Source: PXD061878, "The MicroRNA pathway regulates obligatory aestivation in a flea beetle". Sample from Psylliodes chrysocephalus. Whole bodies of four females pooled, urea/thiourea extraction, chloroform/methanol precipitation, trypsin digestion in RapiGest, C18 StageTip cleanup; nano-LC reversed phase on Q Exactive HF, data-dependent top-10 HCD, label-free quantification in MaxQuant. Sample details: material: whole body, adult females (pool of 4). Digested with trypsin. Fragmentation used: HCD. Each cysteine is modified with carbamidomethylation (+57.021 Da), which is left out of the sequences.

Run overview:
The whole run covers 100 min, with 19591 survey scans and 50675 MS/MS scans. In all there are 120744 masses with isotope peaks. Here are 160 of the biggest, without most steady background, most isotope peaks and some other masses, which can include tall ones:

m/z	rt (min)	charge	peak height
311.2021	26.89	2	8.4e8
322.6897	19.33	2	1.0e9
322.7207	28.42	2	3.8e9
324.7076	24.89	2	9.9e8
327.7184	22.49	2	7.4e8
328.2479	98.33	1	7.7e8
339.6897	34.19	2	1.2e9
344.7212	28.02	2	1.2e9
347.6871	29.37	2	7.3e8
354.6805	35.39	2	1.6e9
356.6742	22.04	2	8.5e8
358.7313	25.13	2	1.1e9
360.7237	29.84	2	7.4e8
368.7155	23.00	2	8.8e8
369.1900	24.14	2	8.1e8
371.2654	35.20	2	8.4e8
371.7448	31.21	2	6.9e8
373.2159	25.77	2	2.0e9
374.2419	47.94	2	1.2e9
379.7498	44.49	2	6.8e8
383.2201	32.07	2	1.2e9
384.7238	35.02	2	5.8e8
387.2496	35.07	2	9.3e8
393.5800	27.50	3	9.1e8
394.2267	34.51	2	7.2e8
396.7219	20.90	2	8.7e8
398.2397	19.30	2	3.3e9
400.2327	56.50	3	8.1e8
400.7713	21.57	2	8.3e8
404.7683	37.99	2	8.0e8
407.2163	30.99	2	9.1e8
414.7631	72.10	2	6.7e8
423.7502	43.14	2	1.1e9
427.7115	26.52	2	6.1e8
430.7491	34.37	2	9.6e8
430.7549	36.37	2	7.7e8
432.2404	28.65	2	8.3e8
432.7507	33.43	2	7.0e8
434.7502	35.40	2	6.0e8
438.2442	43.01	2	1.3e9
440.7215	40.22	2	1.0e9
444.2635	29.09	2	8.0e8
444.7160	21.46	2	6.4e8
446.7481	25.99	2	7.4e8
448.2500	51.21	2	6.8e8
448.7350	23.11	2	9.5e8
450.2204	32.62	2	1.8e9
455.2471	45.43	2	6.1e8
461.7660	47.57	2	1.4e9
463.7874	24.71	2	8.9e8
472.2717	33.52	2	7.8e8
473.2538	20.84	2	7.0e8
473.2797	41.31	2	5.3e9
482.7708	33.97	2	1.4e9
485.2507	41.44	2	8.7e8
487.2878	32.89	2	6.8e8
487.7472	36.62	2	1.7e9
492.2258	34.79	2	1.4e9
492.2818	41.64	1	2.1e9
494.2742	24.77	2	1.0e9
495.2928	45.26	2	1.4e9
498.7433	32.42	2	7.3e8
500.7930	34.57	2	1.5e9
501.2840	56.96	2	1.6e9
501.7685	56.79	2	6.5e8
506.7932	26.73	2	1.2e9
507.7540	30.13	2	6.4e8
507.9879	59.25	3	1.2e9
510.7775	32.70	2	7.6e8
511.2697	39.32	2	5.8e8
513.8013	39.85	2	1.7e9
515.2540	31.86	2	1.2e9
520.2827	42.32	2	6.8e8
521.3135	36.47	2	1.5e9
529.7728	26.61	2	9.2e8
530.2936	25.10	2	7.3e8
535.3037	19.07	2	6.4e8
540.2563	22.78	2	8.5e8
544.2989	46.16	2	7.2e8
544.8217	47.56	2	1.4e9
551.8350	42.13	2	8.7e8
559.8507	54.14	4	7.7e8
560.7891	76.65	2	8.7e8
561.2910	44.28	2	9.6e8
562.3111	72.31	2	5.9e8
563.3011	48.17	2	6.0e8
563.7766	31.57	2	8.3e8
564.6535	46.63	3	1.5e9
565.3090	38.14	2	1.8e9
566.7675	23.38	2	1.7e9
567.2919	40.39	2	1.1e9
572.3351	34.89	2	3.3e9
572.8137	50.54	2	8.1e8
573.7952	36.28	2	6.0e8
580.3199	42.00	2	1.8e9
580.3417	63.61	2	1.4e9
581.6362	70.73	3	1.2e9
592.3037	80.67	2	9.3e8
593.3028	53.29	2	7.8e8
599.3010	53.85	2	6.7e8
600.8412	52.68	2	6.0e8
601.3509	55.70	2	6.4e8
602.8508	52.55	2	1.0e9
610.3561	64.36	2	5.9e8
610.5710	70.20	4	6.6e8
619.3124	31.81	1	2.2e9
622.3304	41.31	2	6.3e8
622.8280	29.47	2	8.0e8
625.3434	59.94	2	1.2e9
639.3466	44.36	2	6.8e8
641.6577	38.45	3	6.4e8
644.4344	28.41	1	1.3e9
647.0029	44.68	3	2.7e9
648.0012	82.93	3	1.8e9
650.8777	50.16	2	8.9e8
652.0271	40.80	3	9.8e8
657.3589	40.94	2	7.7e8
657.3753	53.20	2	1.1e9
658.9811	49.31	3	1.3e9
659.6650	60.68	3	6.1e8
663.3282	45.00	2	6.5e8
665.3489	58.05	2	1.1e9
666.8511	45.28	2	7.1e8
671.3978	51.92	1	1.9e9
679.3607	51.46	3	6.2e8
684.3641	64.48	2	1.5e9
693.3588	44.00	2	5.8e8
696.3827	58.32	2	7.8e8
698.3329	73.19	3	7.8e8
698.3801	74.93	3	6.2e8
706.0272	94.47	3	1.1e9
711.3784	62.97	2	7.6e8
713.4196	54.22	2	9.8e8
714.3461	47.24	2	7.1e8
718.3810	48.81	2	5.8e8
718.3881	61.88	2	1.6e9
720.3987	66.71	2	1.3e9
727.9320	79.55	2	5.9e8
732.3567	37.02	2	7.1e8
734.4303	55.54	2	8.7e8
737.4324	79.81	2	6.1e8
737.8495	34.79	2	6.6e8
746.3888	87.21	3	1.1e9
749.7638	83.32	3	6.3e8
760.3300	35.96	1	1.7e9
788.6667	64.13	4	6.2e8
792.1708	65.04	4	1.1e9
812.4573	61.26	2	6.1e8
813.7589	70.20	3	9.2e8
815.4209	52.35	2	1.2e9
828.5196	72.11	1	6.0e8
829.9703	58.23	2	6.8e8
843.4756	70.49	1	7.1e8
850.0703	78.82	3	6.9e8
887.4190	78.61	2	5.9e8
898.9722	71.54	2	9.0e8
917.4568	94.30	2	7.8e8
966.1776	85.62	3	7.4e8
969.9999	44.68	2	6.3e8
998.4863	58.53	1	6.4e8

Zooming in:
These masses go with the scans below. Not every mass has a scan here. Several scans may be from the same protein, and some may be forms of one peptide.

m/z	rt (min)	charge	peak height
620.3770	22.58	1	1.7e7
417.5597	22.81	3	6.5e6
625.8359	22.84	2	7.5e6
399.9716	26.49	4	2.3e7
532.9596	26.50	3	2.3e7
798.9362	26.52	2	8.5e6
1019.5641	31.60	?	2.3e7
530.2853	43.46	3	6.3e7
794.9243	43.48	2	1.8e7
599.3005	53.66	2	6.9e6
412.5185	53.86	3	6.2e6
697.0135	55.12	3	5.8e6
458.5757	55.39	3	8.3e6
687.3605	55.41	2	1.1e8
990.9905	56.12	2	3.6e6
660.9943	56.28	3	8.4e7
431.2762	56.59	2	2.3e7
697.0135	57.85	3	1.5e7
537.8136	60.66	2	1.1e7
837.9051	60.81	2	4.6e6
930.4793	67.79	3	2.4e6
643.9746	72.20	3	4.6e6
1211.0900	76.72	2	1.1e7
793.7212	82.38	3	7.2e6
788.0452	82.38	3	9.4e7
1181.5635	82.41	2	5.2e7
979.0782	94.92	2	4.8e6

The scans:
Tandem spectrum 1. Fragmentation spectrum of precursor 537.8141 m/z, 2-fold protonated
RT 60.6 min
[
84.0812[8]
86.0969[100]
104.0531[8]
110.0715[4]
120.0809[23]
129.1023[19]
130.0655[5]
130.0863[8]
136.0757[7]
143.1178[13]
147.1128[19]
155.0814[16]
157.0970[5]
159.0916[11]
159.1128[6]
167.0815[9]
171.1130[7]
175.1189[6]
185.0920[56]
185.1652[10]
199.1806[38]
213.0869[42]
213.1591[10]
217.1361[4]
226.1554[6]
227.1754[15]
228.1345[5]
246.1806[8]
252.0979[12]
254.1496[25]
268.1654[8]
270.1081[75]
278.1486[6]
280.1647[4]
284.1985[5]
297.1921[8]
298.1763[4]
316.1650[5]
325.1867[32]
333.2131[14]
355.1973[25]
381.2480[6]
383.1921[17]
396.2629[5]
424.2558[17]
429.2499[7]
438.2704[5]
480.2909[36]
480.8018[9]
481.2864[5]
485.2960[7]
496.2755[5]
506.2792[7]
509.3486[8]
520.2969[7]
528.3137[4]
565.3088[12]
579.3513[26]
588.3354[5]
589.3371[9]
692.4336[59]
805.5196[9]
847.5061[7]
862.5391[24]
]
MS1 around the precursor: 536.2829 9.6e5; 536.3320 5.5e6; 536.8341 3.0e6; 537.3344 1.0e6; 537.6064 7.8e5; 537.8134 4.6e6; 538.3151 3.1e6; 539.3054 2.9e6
Hits:
1. DPGIIVFSVK - confident, 99%
From: Uncharacterized protein (PSYICH_LOCUS5185, A0A9P0CKU1)
Explained peaks: 84.08 [imm K-NH3], 86.10 [imm L/I], 120.08 [imm F], 129.10 [y1-H2O], 130.09 [y1-NH3], 143.12 [int(GI-CO)], 147.11 [y1], 155.08 [int(PG)], 171.11 [int(GI)], 185.09 [a2], 185.17 [int(IV-CO)], 199.18 [int(II-CO)], 213.09 [b2], 213.16 [int(IV)], 227.18 [int(II)], 246.18 [y2], 252.10 [b3-H2O], 268.17 [int(PGI)], 270.11 [b3], 284.20 [int(GII)], 333.21 [y3], 355.20 [a4], 381.25 [int(PGII)], 383.19 [b4], 496.28 [b5], 579.35 [y5], 692.43 [y6], 805.52 [y7], 862.54 [y8]

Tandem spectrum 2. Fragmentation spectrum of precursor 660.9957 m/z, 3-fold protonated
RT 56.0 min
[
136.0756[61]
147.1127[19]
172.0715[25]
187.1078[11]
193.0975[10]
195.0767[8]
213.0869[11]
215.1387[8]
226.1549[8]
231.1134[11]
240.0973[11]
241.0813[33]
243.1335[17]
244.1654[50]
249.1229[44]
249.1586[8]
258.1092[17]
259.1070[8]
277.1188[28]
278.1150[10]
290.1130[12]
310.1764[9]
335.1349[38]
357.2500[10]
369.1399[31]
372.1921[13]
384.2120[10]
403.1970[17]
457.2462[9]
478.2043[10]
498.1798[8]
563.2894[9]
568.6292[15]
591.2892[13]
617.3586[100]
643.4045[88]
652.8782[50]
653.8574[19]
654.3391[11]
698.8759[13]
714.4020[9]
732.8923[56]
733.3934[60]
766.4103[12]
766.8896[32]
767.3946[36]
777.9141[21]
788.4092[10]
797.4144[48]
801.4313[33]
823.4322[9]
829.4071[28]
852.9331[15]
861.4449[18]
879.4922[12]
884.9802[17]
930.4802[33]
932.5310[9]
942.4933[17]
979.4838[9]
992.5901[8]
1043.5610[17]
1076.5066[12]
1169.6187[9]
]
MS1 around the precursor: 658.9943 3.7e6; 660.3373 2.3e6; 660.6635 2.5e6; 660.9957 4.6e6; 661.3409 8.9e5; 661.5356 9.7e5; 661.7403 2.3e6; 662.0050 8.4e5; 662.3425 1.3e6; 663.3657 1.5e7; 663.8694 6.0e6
Hits:
1. GNYIPEHN(+0.98)IISGLDFYK - tentative, 50%
2. GNYIPEHNIISGLDFYK as its M+1 isotope - doubtful, 35%
A deamidated peptide is hard to tell from a heavier isotope of the unmodified one.
From: Uncharacterized protein (PSYICH_LOCUS5185, A0A9P0CKU1)
Explained peaks for the first candidate: 136.08 [imm Y], 147.11 [y1], 172.07 [b2], 310.18 [y2], 335.13 [b3], 457.25 [y3], 654.34 [y11++], 829.41 [y7], 942.49 [y8]

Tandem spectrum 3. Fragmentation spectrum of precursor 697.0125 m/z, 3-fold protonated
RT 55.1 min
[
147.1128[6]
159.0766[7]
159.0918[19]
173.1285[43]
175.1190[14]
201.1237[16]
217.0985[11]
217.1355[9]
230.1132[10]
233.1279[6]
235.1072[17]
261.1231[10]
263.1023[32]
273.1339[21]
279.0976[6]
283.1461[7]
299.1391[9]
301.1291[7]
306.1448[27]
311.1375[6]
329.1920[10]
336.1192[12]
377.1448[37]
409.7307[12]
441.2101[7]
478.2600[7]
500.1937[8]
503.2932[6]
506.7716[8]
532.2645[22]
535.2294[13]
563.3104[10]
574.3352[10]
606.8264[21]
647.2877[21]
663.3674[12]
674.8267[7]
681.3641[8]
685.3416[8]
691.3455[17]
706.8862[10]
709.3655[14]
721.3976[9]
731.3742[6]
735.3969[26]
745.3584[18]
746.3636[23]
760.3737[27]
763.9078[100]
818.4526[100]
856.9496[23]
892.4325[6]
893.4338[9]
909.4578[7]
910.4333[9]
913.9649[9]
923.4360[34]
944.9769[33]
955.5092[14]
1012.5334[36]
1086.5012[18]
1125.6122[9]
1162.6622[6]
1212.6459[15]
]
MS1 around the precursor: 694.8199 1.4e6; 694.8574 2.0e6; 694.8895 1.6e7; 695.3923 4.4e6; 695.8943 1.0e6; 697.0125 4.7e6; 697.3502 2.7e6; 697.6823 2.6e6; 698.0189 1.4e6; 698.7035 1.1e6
Hits:
1. FN(+0.98)NWGGSLSIGHPFAATGVR - fairly confident, 95%
From: acetyl-CoA C-acyltransferase (PSYICH_LOCUS14316, A0A9P0DD85)
Explained peaks: 159.08 [int(TG)], 159.09 [imm W], 173.13 [int(SL-CO)], 175.12 [y1], 201.12 [int(SL)], 230.11 [int(ATG)], 235.11 [a2], 263.10 [b2], 273.13 [int(NW-CO)], 301.13 [int(NW)], 377.14 [b3], 409.73 [y8++], 478.26 [y9++], 503.29 [y5], 506.77 [y10++], 563.31 [y11++], 574.34 [y6], 606.83 [y12++], 663.37 [y13++], 691.35 [precursor-NH3+++], 706.89 [y14++], 721.40 [y7], 735.40 [y15++], 763.91 [y16++], 818.45 [y8], 856.95 [y17++], 913.96 [y18++], 955.51 [y9], 1012.53 [y10], 1125.61 [y11], 1212.65 [y12]

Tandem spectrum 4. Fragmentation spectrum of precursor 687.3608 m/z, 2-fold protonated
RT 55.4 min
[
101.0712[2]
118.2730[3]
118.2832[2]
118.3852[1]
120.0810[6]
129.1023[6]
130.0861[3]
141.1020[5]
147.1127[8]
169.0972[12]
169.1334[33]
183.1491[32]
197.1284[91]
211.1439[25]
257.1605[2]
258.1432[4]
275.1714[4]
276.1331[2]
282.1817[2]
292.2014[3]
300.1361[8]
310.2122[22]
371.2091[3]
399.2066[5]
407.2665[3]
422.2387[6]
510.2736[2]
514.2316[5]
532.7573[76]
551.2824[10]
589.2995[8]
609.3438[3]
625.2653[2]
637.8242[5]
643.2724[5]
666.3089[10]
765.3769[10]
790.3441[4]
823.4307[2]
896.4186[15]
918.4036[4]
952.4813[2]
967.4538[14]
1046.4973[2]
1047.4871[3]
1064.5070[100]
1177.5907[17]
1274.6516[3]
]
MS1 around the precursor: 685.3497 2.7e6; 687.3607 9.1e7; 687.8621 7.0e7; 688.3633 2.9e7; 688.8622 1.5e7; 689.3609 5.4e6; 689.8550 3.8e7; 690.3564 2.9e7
Hits:
1. VPLPAMVDEFQK - confident, 99%
From: ATP synthase subunit d, mitochondrial (PSYICH_LOCUS6147, A0A9P0CL57)
Explained peaks: 101.07 [imm Q], 120.08 [imm F], 129.10 [y1-H2O], 130.09 [y1-NH3], 141.10 [int(PA-CO)], 147.11 [y1], 169.10 [int(PA)], 169.13 [a2], 183.15 [int(PL-CO)], 197.13 [b2], 211.14 [int(PL)], 257.16 [y2-H2O], 258.14 [y2-NH3], 275.17 [y2], 276.13 [int(FQ)], 282.18 [int(LPA)], 292.20 [b3-H2O], 300.14 [int(PAM)], 310.21 [b3], 399.21 [int(PAMV)], 407.27 [b4], 422.24 [y3], 510.27 [int(PLPAM)], 514.23 [int(PAMVD)], 532.76 [y9++], 551.28 [y4], 589.30 [y10++], 609.34 [b6], 637.82 [y11++], 643.27 [int(PAMVDE)], 666.31 [y5], 765.38 [y6], 823.43 [b8], 896.42 [y7], 952.48 [b9], 967.45 [y8], 1046.50 [y9-H2O], 1047.49 [y9-NH3], 1064.51 [y9], 1177.59 [y10], 1274.65 [y11]

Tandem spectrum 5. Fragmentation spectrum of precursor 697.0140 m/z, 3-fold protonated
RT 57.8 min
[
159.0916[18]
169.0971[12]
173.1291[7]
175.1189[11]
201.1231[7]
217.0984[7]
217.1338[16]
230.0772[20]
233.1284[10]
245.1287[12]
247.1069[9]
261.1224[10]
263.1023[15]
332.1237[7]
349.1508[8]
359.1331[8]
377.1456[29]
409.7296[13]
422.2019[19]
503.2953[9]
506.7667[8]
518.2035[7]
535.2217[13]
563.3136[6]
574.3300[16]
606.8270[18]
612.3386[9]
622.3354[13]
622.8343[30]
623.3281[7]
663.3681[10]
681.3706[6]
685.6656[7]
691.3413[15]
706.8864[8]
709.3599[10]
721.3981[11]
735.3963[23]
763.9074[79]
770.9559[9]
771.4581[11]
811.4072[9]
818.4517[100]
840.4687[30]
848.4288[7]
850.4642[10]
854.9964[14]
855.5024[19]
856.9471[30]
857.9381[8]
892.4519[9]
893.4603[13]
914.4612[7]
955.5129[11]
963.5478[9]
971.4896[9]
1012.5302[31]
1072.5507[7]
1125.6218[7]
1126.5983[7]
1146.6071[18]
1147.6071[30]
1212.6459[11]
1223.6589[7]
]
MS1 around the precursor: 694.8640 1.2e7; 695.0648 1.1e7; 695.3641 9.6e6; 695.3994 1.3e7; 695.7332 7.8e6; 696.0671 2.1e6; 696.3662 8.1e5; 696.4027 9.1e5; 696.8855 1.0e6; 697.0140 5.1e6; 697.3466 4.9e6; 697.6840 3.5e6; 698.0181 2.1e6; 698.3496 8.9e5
The same precursor as scan 3, but 3 min later. Shared peaks include scan 3's y11++, y12, y12++, y13++, y14++, y15++, y16++ and y17++.
Hits:
1. FN(+0.98)NWGGSLSIGHPFAATGVR - leaning, 75%
2. FNN(+0.98)WGGSLSIGHPFAATGVR - doubtful, 25%
Too few site-determining ions to place the modification firmly.
From: acetyl-CoA C-acyltransferase (PSYICH_LOCUS14316, A0A9P0DD85)
Explained peaks for the first candidate: 159.09 [imm W], 173.13 [int(SL-CO)], 175.12 [y1], 201.12 [int(SL)], 217.13 [int(PF-CO)], 230.08 [int(N(+0.98)N)], 245.13 [int(PF)], 263.10 [b2], 349.15 [a3], 359.13 [b3-H2O], 377.15 [b3], 409.73 [y8++], 503.30 [y5], 506.77 [y10++], 563.31 [y11++], 574.33 [y6], 606.83 [y12++], 663.37 [y13++], 691.34 [precursor-NH3+++], 706.89 [y14++], 721.40 [y7], 735.40 [y15++], 763.91 [y16++], 818.45 [y8], 848.43 [y17-NH3++], 856.95 [y17++], 955.51 [y9], 971.49 [y19++], 1012.53 [y10], 1125.62 [y11], 1212.65 [y12]

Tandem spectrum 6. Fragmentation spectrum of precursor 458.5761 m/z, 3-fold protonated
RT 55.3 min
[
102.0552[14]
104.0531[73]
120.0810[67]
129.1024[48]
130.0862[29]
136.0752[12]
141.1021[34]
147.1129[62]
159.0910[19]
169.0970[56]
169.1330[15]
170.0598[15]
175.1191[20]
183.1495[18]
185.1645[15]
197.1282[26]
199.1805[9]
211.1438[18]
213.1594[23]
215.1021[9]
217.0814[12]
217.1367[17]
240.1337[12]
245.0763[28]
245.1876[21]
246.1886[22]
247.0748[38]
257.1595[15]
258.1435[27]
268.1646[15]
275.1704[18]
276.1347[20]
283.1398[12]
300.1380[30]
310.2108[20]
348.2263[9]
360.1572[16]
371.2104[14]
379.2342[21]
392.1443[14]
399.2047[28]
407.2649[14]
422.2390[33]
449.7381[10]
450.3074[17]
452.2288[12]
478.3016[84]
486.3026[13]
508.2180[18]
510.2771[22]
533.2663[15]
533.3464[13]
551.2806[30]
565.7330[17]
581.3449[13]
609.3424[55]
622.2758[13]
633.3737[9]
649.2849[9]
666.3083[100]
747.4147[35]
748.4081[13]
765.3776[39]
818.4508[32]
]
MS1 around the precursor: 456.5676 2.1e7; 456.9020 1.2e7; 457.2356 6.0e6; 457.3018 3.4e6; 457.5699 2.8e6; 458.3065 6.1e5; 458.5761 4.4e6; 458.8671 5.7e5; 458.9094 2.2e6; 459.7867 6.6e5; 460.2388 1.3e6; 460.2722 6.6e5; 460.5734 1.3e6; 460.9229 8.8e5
The same neutral mass as scan 4, in a different charge state and at about the same time. The peaks in common include scan 4's b4, b6, y1, y2, y3, y4, y5 and y6.
Hits:
1. VPLPAMVDEFQK - confident, 98%
From: ATP synthase subunit d, mitochondrial (PSYICH_LOCUS6147, A0A9P0CL57)
Explained peaks: 102.06 [imm E], 104.05 [imm M], 120.08 [imm F], 129.10 [y1-H2O], 130.09 [y1-NH3], 141.10 [int(PA-CO)], 147.11 [y1], 169.10 [int(PA)], 169.13 [a2], 183.15 [int(PL-CO)], 197.13 [b2], 211.14 [int(PL)], 215.10 [int(VD)], 217.08 [int(DE-CO)], 245.08 [int(DE)], 257.16 [y2-H2O], 258.14 [y2-NH3], 275.17 [y2], 276.13 [int(FQ)], 300.14 [int(PAM)], 310.21 [b3], 379.23 [int(PLPA)], 392.14 [int(DEF)], 399.20 [int(PAMV)], 407.26 [b4], 422.24 [y3], 450.31 [a5], 478.30 [b5], 510.28 [int(PLPAM)], 533.27 [y4-H2O], 551.28 [y4], 581.34 [a6], 609.34 [b6], 649.28 [y5-NH3], 666.31 [y5], 765.38 [y6]

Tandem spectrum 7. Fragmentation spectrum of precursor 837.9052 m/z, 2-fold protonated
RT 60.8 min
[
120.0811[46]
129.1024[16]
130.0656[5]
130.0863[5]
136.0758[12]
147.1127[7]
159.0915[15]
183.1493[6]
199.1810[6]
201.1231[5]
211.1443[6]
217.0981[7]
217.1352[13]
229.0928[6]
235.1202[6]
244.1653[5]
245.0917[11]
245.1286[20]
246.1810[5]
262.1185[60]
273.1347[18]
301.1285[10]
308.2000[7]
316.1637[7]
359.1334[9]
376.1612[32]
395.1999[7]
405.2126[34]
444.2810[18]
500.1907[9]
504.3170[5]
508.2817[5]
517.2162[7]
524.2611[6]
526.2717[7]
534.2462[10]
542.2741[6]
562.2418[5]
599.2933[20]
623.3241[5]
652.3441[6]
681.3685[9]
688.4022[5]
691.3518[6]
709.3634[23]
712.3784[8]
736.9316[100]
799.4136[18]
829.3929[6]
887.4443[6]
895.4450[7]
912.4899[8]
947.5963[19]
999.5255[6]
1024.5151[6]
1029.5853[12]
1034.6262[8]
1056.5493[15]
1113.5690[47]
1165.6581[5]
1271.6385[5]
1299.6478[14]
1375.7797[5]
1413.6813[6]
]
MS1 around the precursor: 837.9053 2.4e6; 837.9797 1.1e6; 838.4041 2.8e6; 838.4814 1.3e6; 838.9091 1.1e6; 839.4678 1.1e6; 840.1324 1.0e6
Hits:
1. FNNWGGSLSIGHPFAA - confident, 99%
From: acetyl-CoA C-acyltransferase (PSYICH_LOCUS14316, A0A9P0DD85)
Explained peaks: 120.08 [imm F], 159.09 [imm W], 201.12 [int(SL)], 217.14 [int(PF-CO)], 229.09 [int(NN)], 235.12 [int(HP)], 245.09 [b2-NH3], 245.13 [int(PF)], 262.12 [b2], 273.13 [int(NW-CO)], 301.13 [int(NW)], 316.16 [int(PFA)], 359.13 [b3-NH3], 376.16 [b3], 405.21 [y4], 534.25 [a4], 542.27 [y5], 562.24 [b4], 599.29 [y6], 712.38 [y7], 799.41 [y8], 829.39 [precursor-NH3++], 912.49 [y9], 999.53 [y10], 1056.55 [y11], 1113.57 [y12], 1299.65 [y13], 1413.68 [y14]

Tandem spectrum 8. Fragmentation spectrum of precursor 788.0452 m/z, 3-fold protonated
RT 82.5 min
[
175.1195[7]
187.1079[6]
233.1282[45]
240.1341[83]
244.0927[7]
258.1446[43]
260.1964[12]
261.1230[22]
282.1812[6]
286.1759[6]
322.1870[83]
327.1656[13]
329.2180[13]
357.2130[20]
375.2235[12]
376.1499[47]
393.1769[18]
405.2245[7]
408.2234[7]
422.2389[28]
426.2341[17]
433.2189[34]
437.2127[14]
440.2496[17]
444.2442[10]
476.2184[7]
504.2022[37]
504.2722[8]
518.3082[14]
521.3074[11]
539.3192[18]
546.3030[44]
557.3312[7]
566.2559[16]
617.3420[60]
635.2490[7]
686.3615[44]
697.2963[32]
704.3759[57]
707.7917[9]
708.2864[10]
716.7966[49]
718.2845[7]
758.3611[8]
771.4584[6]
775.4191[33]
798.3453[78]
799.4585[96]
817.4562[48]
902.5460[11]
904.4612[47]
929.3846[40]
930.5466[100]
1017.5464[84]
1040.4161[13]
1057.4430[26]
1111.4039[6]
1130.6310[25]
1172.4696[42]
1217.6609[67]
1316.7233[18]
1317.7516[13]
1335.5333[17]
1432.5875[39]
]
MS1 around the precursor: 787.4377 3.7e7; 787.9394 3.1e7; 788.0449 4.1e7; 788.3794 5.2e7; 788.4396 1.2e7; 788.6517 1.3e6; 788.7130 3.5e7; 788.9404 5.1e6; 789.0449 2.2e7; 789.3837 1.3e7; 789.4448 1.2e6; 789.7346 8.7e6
Hits:
1. (-17.03)-QLAHIASLIPYDQMTMEDFR - confident, 99%
From: ATP synthase subunit d, mitochondrial (PSYICH_LOCUS6147, A0A9P0CL57)
Explained peaks: 175.12 [y1], 233.13 [int(PY-CO)], 244.09 [int(DQ)], 261.12 [int(PY)], 322.19 [y2], 376.15 [int(PYD)], 405.22 [a4], 433.22 [b4], 437.21 [y3], 518.31 [a5], 546.30 [b5], 566.26 [y4], 617.34 [b6], 635.25 [int(PYDQM)], 686.36 [b7-H2O], 697.30 [y5], 704.38 [b7], 707.79 [y11-H2O++], 708.29 [y11-NH3++], 716.80 [y11++], 798.35 [y6], 817.46 [b8], 902.55 [a9], 929.38 [y7], 930.55 [b9], 1040.42 [y8-NH3], 1057.44 [y8], 1172.47 [y9], 1335.53 [y10], 1432.59 [y11]
Probably mixed in: ASVVSIIEASLEDIK, charge 2, m/z 787.44; its peaks: 258.14 [b3], 260.20 [y2], 357.21 [b4], 375.22 [y3], 444.24 [b5], 557.33 [b6], 775.42 [y7], 799.46 [b8], 904.46 [y8], 1017.55 [y9], 1130.63 [y10], 1217.66 [y11], 1316.72 [y12]

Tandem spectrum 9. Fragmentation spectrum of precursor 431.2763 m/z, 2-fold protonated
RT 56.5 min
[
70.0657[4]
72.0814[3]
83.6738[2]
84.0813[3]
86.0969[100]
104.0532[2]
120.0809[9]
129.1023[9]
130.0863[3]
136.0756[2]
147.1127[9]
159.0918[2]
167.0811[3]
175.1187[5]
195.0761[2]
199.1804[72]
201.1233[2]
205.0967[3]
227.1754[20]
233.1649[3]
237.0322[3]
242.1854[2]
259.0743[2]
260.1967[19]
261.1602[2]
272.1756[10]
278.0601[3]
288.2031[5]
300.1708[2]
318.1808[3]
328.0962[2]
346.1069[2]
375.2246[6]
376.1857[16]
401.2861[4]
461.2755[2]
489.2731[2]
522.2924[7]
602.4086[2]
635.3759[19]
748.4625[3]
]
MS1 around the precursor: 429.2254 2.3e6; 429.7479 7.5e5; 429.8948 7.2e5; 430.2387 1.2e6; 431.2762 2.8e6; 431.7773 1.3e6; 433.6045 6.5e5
Hits:
1. LIIFDIK - leaning, 70%
2. ILLFDLK - doubtful, 30%
The I/L forms fit the peaks equally well.
From: Uncharacterized protein (PSYICH_LOCUS5185, A0A9P0CKU1)
Explained peaks for the first candidate: 84.08 [imm K-NH3], 86.10 [imm L/I], 120.08 [imm F], 129.10 [y1-H2O], 130.09 [y1-NH3], 147.11 [y1], 199.18 [a2], 227.18 [b2], 233.16 [int(IF-CO)], 242.19 [y2-H2O], 260.20 [y2], 261.16 [int(IF)], 375.22 [y3], 376.19 [int(IFD)], 489.27 [int(IIFD)], 522.29 [y4], 635.38 [y5], 748.46 [y6]

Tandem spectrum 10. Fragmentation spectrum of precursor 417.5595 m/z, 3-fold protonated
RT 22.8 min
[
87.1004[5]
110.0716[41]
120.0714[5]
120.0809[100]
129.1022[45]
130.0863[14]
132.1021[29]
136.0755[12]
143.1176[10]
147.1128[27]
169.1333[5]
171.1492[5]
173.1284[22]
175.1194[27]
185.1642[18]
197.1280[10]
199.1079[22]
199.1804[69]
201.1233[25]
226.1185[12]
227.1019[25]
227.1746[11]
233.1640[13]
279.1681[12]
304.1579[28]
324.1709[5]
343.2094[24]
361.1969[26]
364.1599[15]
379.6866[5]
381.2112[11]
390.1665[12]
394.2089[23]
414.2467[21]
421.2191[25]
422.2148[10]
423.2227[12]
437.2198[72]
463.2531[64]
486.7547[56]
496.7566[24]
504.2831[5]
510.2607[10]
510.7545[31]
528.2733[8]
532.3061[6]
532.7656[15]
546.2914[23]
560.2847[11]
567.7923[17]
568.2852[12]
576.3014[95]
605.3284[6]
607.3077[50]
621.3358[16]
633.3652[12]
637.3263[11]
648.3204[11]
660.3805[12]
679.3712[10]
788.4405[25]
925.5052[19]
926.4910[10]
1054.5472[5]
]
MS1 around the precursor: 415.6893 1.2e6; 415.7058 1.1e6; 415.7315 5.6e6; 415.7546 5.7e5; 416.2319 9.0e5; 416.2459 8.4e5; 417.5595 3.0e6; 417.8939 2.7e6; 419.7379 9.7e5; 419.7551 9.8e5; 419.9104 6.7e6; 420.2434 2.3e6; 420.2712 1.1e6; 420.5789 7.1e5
Hits:
1. VPEHQRPQFL - confident, 99%
From: ATP synthase subunit d, mitochondrial (PSYICH_LOCUS6147, A0A9P0CL57)
Explained peaks: 110.07 [imm H], 120.08 [imm F], 132.10 [y1], 169.13 [a2], 197.13 [b2], 279.17 [y2], 364.16 [int(PEH)], 463.25 [y7++], 486.75 [b8++], 504.28 [y4], 560.28 [b9++], 567.79 [y9-NH3++], 576.30 [y9++], 648.32 [int(PEHQR)], 660.38 [y5], 788.44 [y6], 925.51 [y7], 1054.55 [y8]

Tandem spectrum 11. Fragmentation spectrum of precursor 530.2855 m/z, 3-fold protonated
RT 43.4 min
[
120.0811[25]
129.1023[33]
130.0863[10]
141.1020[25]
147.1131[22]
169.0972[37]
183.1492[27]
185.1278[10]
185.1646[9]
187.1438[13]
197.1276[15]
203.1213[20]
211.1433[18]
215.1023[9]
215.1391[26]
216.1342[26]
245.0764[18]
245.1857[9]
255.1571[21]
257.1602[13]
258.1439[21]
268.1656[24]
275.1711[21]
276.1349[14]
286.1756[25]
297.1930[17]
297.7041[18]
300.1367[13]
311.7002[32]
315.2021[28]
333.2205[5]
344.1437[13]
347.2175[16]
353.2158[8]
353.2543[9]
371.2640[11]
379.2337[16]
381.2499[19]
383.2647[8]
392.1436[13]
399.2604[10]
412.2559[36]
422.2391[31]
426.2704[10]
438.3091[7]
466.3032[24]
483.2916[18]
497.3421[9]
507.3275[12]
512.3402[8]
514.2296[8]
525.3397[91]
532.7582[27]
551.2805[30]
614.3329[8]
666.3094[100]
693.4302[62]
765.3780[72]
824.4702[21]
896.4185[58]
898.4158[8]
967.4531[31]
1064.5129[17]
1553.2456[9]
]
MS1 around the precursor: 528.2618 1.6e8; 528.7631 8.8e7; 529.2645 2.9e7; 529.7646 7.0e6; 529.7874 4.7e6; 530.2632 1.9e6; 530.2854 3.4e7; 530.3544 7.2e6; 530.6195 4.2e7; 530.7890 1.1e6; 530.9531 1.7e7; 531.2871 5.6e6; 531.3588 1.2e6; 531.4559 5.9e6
Relative to scan 4, this peptide measures about 215.13 Da heavier. The peaks in common include that scan's y3, y4, y5, y6, y7, y8, y9 and y9++. Moved by the same mass: that scan's b2 to 412.26 (b4 here), b3 to 525.34 (b5 here), b6 to 824.47 (b8 here).
Hits:
1. SKVPLPAMVDEFQK - confident, 99%
From: ATP synthase subunit d, mitochondrial (PSYICH_LOCUS6147, A0A9P0CL57)
Explained peaks: 120.08 [imm F], 129.10 [y1-H2O], 130.09 [y1-NH3], 141.10 [int(PA-CO)], 147.11 [y1], 169.10 [int(PA)], 183.15 [int(PL-CO)], 197.13 [int(VP)], 211.14 [int(PL)], 215.10 [int(VD)], 216.13 [b2], 245.08 [int(DE)], 257.16 [y2-H2O], 258.14 [y2-NH3], 275.17 [y2], 276.13 [int(FQ)], 297.19 [b3-H2O], 300.14 [int(PAM)], 311.70 [b6++], 315.20 [b3], 344.14 [int(VDE)], 347.22 [b7++], 379.23 [int(PLPA)], 392.14 [int(DEF)], 412.26 [b4], 422.24 [y3], 438.31 [int(KVPL)], 497.34 [a5], 507.33 [b5-H2O], 514.23 [int(PAMVD)], 525.34 [b5], 532.76 [y9++], 551.28 [y4], 666.31 [y5], 693.43 [b7], 765.38 [y6], 824.47 [b8], 896.42 [y7], 967.45 [y8], 1064.51 [y9]

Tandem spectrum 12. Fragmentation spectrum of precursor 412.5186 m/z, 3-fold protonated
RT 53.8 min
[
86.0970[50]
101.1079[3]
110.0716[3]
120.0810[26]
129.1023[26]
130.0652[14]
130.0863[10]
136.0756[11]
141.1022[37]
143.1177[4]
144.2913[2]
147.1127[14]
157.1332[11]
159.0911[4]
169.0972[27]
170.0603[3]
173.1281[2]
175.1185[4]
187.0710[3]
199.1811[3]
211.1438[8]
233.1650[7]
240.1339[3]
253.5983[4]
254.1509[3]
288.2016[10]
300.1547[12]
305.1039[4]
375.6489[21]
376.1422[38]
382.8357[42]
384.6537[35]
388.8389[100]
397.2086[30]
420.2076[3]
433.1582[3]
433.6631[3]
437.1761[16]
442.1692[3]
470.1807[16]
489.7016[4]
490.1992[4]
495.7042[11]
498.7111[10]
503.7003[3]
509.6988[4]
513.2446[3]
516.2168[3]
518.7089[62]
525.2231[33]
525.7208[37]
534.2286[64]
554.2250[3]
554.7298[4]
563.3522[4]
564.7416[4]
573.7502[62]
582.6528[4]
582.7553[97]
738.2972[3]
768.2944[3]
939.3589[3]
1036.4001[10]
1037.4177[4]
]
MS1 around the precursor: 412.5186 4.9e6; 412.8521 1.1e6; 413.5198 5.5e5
Hits: unassigned

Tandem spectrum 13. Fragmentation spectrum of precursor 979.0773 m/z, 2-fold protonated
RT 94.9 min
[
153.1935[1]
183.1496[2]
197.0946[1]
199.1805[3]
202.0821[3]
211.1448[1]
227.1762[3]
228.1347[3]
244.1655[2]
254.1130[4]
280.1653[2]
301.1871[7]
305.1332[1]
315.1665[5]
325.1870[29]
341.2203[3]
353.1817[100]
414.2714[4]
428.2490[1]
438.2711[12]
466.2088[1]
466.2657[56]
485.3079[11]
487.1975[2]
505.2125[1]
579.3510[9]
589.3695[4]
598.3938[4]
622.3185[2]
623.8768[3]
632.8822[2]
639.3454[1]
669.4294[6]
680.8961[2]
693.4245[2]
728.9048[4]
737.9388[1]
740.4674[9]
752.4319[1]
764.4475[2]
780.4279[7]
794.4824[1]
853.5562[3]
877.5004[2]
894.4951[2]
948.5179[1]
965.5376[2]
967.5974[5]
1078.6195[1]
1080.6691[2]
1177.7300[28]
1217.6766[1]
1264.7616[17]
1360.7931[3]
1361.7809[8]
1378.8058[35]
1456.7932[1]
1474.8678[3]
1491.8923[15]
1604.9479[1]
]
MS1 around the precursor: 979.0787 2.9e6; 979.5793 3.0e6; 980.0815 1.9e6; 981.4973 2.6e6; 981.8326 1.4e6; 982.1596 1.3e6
Hits:
1. VN(-17.03)GVIINSPLNLAAIALGPK - leaning, 70%
From: Uncharacterized protein (PSYICH_LOCUS5185, A0A9P0CKU1), if the peptide is right
Explained peaks: 183.15 [int(PL-CO)], 197.09 [b2], 199.18 [int(II-CO)], 202.08 [int(NS)], 211.14 [int(PL)], 227.18 [int(II)], 228.13 [int(IN)], 244.17 [y2], 254.11 [b3], 301.19 [y3], 315.17 [int(INS)], 325.19 [a4], 341.22 [int(IIN)], 353.18 [b4], 414.27 [y4], 428.25 [int(IINS)], 438.27 [a5], 466.27 [b5], 485.31 [y5], 579.35 [b6], 589.37 [y12++], 598.39 [y6], 623.88 [y13-H2O++], 632.88 [y13++], 669.43 [y7], 680.90 [y14-H2O++], 737.94 [y15-NH3++], 740.47 [y8], 752.43 [a8], 780.43 [b8], 794.48 [y16-NH3++], 853.56 [y9], 967.60 [y10], 1080.67 [y11], 1177.73 [y12], 1264.76 [y13], 1360.79 [y14-H2O], 1361.78 [y14-NH3], 1378.81 [y14], 1474.87 [y15-NH3], 1491.89 [y15]

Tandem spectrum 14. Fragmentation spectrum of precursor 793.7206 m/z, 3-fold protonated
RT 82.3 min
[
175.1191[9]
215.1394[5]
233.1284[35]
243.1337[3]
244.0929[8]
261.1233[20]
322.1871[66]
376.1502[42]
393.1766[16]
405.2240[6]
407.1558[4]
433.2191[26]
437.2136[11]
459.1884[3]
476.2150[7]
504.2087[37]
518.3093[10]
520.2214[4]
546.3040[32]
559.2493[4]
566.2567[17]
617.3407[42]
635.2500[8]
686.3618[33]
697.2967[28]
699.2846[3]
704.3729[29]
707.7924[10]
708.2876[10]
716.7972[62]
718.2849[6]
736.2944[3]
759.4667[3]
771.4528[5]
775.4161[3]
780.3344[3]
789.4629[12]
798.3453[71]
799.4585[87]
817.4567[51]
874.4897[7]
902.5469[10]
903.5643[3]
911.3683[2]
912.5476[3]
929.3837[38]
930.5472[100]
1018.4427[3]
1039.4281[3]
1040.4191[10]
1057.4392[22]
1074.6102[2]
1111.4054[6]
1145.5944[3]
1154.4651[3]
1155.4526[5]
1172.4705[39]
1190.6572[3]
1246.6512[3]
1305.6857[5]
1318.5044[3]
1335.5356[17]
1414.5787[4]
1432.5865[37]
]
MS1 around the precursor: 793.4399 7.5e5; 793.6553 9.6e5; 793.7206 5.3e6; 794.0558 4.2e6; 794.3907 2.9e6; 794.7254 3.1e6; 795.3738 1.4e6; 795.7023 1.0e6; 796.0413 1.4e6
Compared with scan 8, this peptide measures about 17.03 Da heavier. Shared peaks include scan 8's y5, y6, y7, y8, y9, y10, y11 and y11++.
Hits:
1. QLAHIASLIPYDQMTMEDFR - confident, 99%
From: ATP synthase subunit d, mitochondrial (PSYICH_LOCUS6147, A0A9P0CL57)
Explained peaks: 175.12 [y1], 233.13 [int(PY-CO)], 244.09 [int(DQ)], 261.12 [int(PY)], 322.19 [y2], 376.15 [int(PYD)], 407.16 [int(YDQ)], 433.22 [b4-NH3], 437.21 [y3], 504.21 [int(PYDQ)], 520.22 [y8-H2O++], 546.30 [b5-NH3], 566.26 [y4], 617.34 [b6-NH3], 635.25 [int(PYDQM)], 697.30 [y5], 704.37 [b7-NH3], 707.79 [y11-H2O++], 708.29 [y11-NH3++], 716.80 [y11++], 736.29 [int(PYDQMT)], 780.33 [y6-H2O], 798.35 [y6], 817.46 [b8-NH3], 911.37 [y7-H2O], 929.38 [y7], 930.55 [b9-NH3], 1039.43 [y8-H2O], 1040.42 [y8-NH3], 1057.44 [y8], 1154.47 [y9-H2O], 1155.45 [y9-NH3], 1172.47 [y9], 1190.66 [b11-NH3], 1305.69 [b12-NH3], 1318.50 [y10-NH3], 1335.54 [y10], 1414.58 [y11-H2O], 1432.59 [y11]
Probably mixed in: QEAFLANEDLGDSLDSVEALIK, charge 3, m/z 793.07; its peaks: 476.22 [b4], 874.49 [y8], 1018.44 [b9], 1074.61 [y10], 1246.65 [y12]

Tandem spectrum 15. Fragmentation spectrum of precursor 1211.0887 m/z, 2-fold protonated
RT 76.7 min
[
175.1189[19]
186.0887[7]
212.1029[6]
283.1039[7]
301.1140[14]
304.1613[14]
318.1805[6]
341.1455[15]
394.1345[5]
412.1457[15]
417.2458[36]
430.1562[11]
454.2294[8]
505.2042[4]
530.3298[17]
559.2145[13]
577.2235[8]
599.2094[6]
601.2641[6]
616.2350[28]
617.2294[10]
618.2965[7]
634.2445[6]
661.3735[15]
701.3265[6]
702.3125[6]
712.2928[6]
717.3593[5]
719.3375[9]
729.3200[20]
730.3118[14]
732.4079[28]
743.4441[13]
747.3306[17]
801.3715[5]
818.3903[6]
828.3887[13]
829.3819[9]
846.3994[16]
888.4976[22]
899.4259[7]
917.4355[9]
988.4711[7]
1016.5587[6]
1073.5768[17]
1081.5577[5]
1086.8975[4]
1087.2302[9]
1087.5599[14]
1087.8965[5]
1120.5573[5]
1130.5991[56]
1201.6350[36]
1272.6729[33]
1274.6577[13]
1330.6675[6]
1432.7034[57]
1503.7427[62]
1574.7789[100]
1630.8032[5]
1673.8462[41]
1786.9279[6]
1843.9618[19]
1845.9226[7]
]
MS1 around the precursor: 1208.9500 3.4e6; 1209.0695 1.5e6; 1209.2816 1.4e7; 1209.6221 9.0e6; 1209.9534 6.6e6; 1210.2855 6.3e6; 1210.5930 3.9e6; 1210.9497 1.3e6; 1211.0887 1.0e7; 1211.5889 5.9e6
Hits:
1. EDGQFGLVAACAAGGQGVAMILER as its M+1 isotope - confident, 99%
From: acetyl-CoA C-acyltransferase (PSYICH_LOCUS14316, A0A9P0DD85)
Explained peaks: 175.12 [y1], 186.09 [int(GQ)], 301.11 [int(DGQ)], 304.16 [y2], 318.18 [int(FGL)], 412.15 [b4-H2O], 417.25 [y3], 430.16 [b4], 530.33 [y4], 559.21 [b5-H2O], 577.22 [b5], 616.24 [b6-H2O], 634.24 [b6], 661.37 [y5], 719.34 [a7], 729.32 [b7-H2O], 732.41 [y6], 747.33 [b7], 828.39 [b8-H2O], 846.40 [b8], 888.50 [y8], 899.43 [b9-H2O], 917.44 [b9], 988.47 [b10], 1016.56 [y9], 1073.58 [y10], 1130.60 [y11], 1201.64 [y12], 1272.67 [y13], 1432.70 [y14], 1503.74 [y15], 1574.78 [y16], 1673.85 [y17], 1786.93 [y18], 1843.96 [y19]

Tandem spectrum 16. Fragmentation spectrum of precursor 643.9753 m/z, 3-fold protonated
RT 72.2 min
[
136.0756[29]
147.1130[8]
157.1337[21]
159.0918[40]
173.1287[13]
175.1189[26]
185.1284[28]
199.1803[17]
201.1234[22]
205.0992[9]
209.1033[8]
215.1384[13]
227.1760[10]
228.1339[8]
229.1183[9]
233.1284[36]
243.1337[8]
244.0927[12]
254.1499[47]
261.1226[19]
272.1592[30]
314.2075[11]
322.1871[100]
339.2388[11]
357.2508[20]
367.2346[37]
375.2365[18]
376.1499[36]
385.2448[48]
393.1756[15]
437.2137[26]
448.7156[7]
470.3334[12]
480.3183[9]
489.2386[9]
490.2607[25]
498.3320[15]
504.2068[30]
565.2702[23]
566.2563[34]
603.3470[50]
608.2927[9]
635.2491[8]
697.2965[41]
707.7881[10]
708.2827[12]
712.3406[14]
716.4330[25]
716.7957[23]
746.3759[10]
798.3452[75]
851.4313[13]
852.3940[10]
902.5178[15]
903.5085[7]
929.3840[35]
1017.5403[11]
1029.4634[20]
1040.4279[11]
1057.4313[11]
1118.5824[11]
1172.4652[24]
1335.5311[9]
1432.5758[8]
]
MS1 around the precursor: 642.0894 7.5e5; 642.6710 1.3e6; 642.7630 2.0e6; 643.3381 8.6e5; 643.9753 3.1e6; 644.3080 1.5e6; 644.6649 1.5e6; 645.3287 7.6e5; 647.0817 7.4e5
Compared with scan 14, this peptide measures about 449.24 Da lighter. Shared peaks include scan 14's y4, y5, y6, y7, y9, y10, y11 and y11++.
Hits:
1. IASLIPYDQMTMEDFR - confident, 99%
From: ATP synthase subunit d, mitochondrial (PSYICH_LOCUS6147, A0A9P0CL57)
Explained peaks: 136.08 [imm Y], 157.13 [a2], 173.13 [int(SL-CO)], 175.12 [y1], 185.13 [b2], 199.18 [int(LI-CO)], 201.12 [int(SL)], 227.18 [int(LI)], 233.13 [int(PY-CO)], 244.09 [int(DQ)], 254.15 [b3-H2O], 261.12 [int(PY)], 272.16 [b3], 314.21 [int(SLI)], 322.19 [y2], 357.25 [a4], 367.23 [b4-H2O], 376.15 [int(PYD)], 385.24 [b4], 437.21 [y3], 470.33 [a5], 480.32 [b5-H2O], 498.33 [b5], 504.21 [int(PYDQ)], 566.26 [y4], 635.25 [int(PYDQM)], 697.30 [y5], 707.79 [y11-H2O++], 708.28 [y11-NH3++], 716.80 [y11++], 798.35 [y6], 929.38 [y7], 1172.47 [y9], 1335.53 [y10], 1432.58 [y11]

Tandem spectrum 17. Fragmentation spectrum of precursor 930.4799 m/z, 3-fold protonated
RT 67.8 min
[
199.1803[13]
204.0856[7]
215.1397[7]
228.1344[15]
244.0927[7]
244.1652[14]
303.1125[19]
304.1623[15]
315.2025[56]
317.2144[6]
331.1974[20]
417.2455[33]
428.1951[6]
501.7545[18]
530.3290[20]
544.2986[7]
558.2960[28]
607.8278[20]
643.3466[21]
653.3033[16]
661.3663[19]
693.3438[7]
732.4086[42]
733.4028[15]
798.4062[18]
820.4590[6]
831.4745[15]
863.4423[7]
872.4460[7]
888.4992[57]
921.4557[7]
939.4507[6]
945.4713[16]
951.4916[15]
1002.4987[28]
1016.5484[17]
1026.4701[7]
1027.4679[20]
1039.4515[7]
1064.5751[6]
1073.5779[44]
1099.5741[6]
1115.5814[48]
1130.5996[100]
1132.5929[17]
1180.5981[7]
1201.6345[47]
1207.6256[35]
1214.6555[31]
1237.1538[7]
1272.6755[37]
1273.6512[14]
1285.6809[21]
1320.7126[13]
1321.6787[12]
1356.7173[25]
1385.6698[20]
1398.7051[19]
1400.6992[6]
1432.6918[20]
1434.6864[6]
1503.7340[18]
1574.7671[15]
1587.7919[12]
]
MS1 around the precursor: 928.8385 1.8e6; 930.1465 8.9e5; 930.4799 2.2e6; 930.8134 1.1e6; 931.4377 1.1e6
Hits:
1. LVREDGQFGLVAACAAGGQGVAMILER as its M+1 isotope - confident, 99%
From: acetyl-CoA C-acyltransferase (PSYICH_LOCUS14316, A0A9P0DD85)
Explained peaks: 228.13 [int(GVA)], 303.11 [int(AAC)], 304.16 [y2], 417.25 [y3], 501.75 [b9++], 530.33 [y4], 558.30 [b10++], 607.83 [b11++], 643.35 [b12++], 661.37 [y5], 732.41 [y6], 798.41 [b7], 831.47 [y7], 888.50 [y8], 945.47 [b8], 1002.50 [b9], 1016.55 [y9], 1073.58 [y10], 1115.58 [b10], 1130.60 [y11], 1201.63 [y12], 1214.66 [b11], 1272.68 [y13], 1285.68 [b12], 1356.72 [b13], 1432.69 [y14], 1503.73 [y15], 1574.77 [y16], 1587.79 [b15]

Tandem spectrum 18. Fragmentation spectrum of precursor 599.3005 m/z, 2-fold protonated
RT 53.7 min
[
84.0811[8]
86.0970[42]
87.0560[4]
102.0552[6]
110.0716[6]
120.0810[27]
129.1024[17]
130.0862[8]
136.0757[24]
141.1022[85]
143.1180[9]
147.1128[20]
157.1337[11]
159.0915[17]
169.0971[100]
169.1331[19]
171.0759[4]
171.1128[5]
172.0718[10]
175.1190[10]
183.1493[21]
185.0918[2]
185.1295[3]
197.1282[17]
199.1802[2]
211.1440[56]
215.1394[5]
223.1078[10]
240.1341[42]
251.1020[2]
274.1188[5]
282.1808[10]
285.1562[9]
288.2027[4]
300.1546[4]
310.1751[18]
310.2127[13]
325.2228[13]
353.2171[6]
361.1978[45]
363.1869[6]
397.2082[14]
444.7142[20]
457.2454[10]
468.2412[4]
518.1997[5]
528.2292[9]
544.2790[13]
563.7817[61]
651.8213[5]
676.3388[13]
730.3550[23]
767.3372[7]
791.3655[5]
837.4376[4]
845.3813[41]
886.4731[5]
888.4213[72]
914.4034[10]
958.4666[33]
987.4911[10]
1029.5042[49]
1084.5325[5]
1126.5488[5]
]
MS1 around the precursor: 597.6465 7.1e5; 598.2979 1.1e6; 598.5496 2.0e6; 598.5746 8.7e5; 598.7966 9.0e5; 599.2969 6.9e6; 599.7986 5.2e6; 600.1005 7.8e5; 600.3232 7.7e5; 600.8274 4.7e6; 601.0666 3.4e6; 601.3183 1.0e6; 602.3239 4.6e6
Hits:
1. APAIDWSFYK - confident, 99%
From: ATP synthase subunit d, mitochondrial (PSYICH_LOCUS6147, A0A9P0CL57)
Explained peaks: 84.08 [imm K-NH3], 86.10 [imm L/I], 120.08 [imm F], 129.10 [y1-H2O], 130.09 [y1-NH3], 136.08 [imm Y], 141.10 [a2], 147.11 [y1], 157.13 [int(AI-CO)], 159.09 [imm W], 169.10 [b2], 185.13 [int(AI)], 240.13 [b3], 274.12 [int(WS)], 282.18 [int(PAI)], 300.15 [int(AID)], 310.18 [y2], 325.22 [a4], 353.22 [b4], 397.21 [int(PAID)], 457.25 [y3], 468.24 [b5], 544.28 [y4], 563.78 [y9++], 730.36 [y5], 845.38 [y6], 888.42 [b8], 958.47 [y7], 1029.50 [y8], 1126.55 [y9]

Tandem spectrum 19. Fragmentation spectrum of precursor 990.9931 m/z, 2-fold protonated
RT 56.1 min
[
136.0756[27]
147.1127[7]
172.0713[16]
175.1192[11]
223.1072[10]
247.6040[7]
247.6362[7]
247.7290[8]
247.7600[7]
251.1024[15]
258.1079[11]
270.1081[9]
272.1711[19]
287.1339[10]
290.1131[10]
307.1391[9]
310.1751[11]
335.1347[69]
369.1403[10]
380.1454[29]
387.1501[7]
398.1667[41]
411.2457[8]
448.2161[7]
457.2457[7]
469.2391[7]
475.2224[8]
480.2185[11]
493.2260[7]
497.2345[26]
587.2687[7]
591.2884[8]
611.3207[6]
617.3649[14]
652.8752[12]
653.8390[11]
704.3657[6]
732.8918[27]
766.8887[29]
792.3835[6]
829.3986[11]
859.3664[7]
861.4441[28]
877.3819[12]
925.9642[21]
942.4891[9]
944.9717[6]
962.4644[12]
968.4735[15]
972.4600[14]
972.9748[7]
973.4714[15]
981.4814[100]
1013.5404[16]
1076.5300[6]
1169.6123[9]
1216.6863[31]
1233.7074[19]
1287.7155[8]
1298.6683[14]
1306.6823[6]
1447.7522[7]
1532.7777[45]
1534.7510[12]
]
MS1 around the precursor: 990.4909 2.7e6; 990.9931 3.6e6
Hits:
1. GNYIPEHNIISGLDFYK as its M+1 isotope - confident, 99%
From: Uncharacterized protein (PSYICH_LOCUS5185, A0A9P0CKU1)
Explained peaks: 136.08 [imm Y], 147.11 [y1], 172.07 [b2], 307.14 [a3], 310.18 [y2], 335.13 [b3], 448.22 [b4], 457.25 [y3], 591.29 [int(PEHNI)], 653.84 [y11++], 704.37 [int(PEHNII)], 766.89 [y13++], 829.40 [y7], 942.49 [y8], 981.48 [precursor-H2O++], 1169.61 [y10], 1306.68 [y11], 1532.78 [y13]

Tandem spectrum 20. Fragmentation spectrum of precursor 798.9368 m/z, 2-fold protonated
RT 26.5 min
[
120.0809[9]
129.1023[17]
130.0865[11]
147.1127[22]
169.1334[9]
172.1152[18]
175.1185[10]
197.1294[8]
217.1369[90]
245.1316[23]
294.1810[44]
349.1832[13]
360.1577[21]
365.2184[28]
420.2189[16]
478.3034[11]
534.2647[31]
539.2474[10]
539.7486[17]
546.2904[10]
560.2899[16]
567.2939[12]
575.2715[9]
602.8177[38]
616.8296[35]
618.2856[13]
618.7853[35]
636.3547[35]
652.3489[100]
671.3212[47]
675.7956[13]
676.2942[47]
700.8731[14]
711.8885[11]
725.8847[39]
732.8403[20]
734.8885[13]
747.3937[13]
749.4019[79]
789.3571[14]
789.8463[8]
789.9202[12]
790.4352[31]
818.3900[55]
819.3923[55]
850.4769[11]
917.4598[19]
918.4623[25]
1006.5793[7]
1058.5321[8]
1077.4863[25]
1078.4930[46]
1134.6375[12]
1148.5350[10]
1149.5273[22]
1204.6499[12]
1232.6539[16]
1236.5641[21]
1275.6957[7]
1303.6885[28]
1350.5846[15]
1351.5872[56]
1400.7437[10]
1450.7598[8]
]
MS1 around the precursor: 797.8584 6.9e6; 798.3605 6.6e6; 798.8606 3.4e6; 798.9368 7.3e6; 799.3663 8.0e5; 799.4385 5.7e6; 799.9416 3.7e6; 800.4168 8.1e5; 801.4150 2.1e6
Relative to scan 10, the neutral mass is about 346.20 Da heavier. Recurring here: scan 10's b2 and b9++. Shifted by that mass, divided by the ion's charge: scan 10's y1 to 478.30 (y4 here), y4 to 850.48 (y7 here), y5 to 1006.58 (y8 here), y6 to 1134.64 (y9 here), y7++ to 636.35 (y10++ here).
Hits:
1. VPEHQRPQFLAFK - confident, 99%
From: ATP synthase subunit d, mitochondrial (PSYICH_LOCUS6147, A0A9P0CL57)
Explained peaks: 120.08 [imm F], 129.10 [y1-H2O], 130.09 [y1-NH3], 147.11 [y1], 169.13 [a2], 197.13 [b2], 294.18 [y2], 365.22 [y3], 478.30 [y4], 560.29 [b9++], 616.83 [b10++], 636.35 [y10++], 652.35 [b11++], 700.87 [y11++], 725.88 [b12++], 747.39 [b6], 749.40 [y12++], 850.48 [y7], 1006.58 [y8], 1134.64 [y9], 1232.65 [b10], 1275.70 [a11], 1303.69 [b11], 1400.74 [y11], 1450.76 [b12]
Probably mixed in: MIDSACVFHNASSR, charge 2, m/z 797.86; its peaks: 175.12 [y1], 245.13 [b2], 349.18 [y3], 360.16 [b3], 420.22 [y4], 534.26 [y5], 671.32 [y6], 818.39 [y7], 917.46 [y8], 1077.49 [y9], 1350.58 [y12]

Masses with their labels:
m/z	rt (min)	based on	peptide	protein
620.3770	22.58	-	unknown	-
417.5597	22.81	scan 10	VPEHQRPQFL	ATP synthase subunit d, mitochondrial (A0A9P0CL57)
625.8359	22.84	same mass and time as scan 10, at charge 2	VPEHQRPQFL	ATP synthase subunit d, mitochondrial (A0A9P0CL57)
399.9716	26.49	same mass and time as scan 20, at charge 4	VPEHQRPQFLAFK	ATP synthase subunit d, mitochondrial (A0A9P0CL57)
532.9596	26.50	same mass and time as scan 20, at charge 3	VPEHQRPQFLAFK	ATP synthase subunit d, mitochondrial (A0A9P0CL57)
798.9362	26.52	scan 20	VPEHQRPQFLAFK	ATP synthase subunit d, mitochondrial (A0A9P0CL57)
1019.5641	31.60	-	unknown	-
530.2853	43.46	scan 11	SKVPLPAMVDEFQK	ATP synthase subunit d, mitochondrial (A0A9P0CL57)
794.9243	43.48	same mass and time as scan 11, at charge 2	SKVPLPAMVDEFQK	ATP synthase subunit d, mitochondrial (A0A9P0CL57)
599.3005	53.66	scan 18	APAIDWSFYK	ATP synthase subunit d, mitochondrial (A0A9P0CL57)
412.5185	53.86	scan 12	unknown	-
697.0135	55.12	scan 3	FN(+0.98)NWGGSLSIGHPFAATGVR	acetyl-CoA C-acyltransferase (A0A9P0DD85)
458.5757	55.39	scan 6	VPLPAMVDEFQK	ATP synthase subunit d, mitochondrial (A0A9P0CL57)
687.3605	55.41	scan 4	VPLPAMVDEFQK	ATP synthase subunit d, mitochondrial (A0A9P0CL57)
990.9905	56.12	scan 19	GNYIPEHNIISGLDFYK as its M+1 isotope	Uncharacterized protein (A0A9P0CKU1)
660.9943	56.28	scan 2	GNYIPEHN(+0.98)IISGLDFYK (uncertain)	Uncharacterized protein (A0A9P0CKU1)
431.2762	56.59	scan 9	LIIFDIK (I or L uncertain)	Uncharacterized protein (A0A9P0CKU1)
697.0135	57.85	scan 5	FN(+0.98)NWGGSLSIGHPFAATGVR (site uncertain)	acetyl-CoA C-acyltransferase (A0A9P0DD85)
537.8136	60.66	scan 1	DPGIIVFSVK	Uncharacterized protein (A0A9P0CKU1)
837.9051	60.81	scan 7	FNNWGGSLSIGHPFAA	acetyl-CoA C-acyltransferase (A0A9P0DD85)
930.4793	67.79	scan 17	LVREDGQFGLVAACAAGGQGVAMILER as its M+1 isotope	acetyl-CoA C-acyltransferase (A0A9P0DD85)
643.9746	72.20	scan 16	IASLIPYDQMTMEDFR	ATP synthase subunit d, mitochondrial (A0A9P0CL57)
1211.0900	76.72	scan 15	EDGQFGLVAACAAGGQGVAMILER as its M+1 isotope	acetyl-CoA C-acyltransferase (A0A9P0DD85)
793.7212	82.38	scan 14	QLAHIASLIPYDQMTMEDFR	ATP synthase subunit d, mitochondrial (A0A9P0CL57)
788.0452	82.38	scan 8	(-17.03)-QLAHIASLIPYDQMTMEDFR	ATP synthase subunit d, mitochondrial (A0A9P0CL57)
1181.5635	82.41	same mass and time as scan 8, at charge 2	(-17.03)-QLAHIASLIPYDQMTMEDFR	ATP synthase subunit d, mitochondrial (A0A9P0CL57)
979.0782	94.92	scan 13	VN(-17.03)GVIINSPLNLAAIALGPK (uncertain)	Uncharacterized protein (A0A9P0CKU1), if the peptide is right

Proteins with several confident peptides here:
- Scans 1, 2, 9 and 19: 3 peptides of Uncharacterized protein (PSYICH_LOCUS5185, A0A9P0CKU1). These scans cover residues 47-63, 149-155 and 199-208 of its 580 residues. Scan 13 may belong here too.
- Scans 3, 5, 7, 15 and 17: 4 peptides of acetyl-CoA C-acyltransferase (PSYICH_LOCUS14316, A0A9P0DD85). These scans cover residues 413-432 and 441-467 of its 474 residues.
- Scans 4, 6, 8, 10, 11, 14, 16, 18 and 20: 7 peptides of ATP synthase subunit d, mitochondrial (PSYICH_LOCUS6147, A0A9P0CL57). These scans cover residues 20-32, 49-72 and 118-137 of its 174 residues.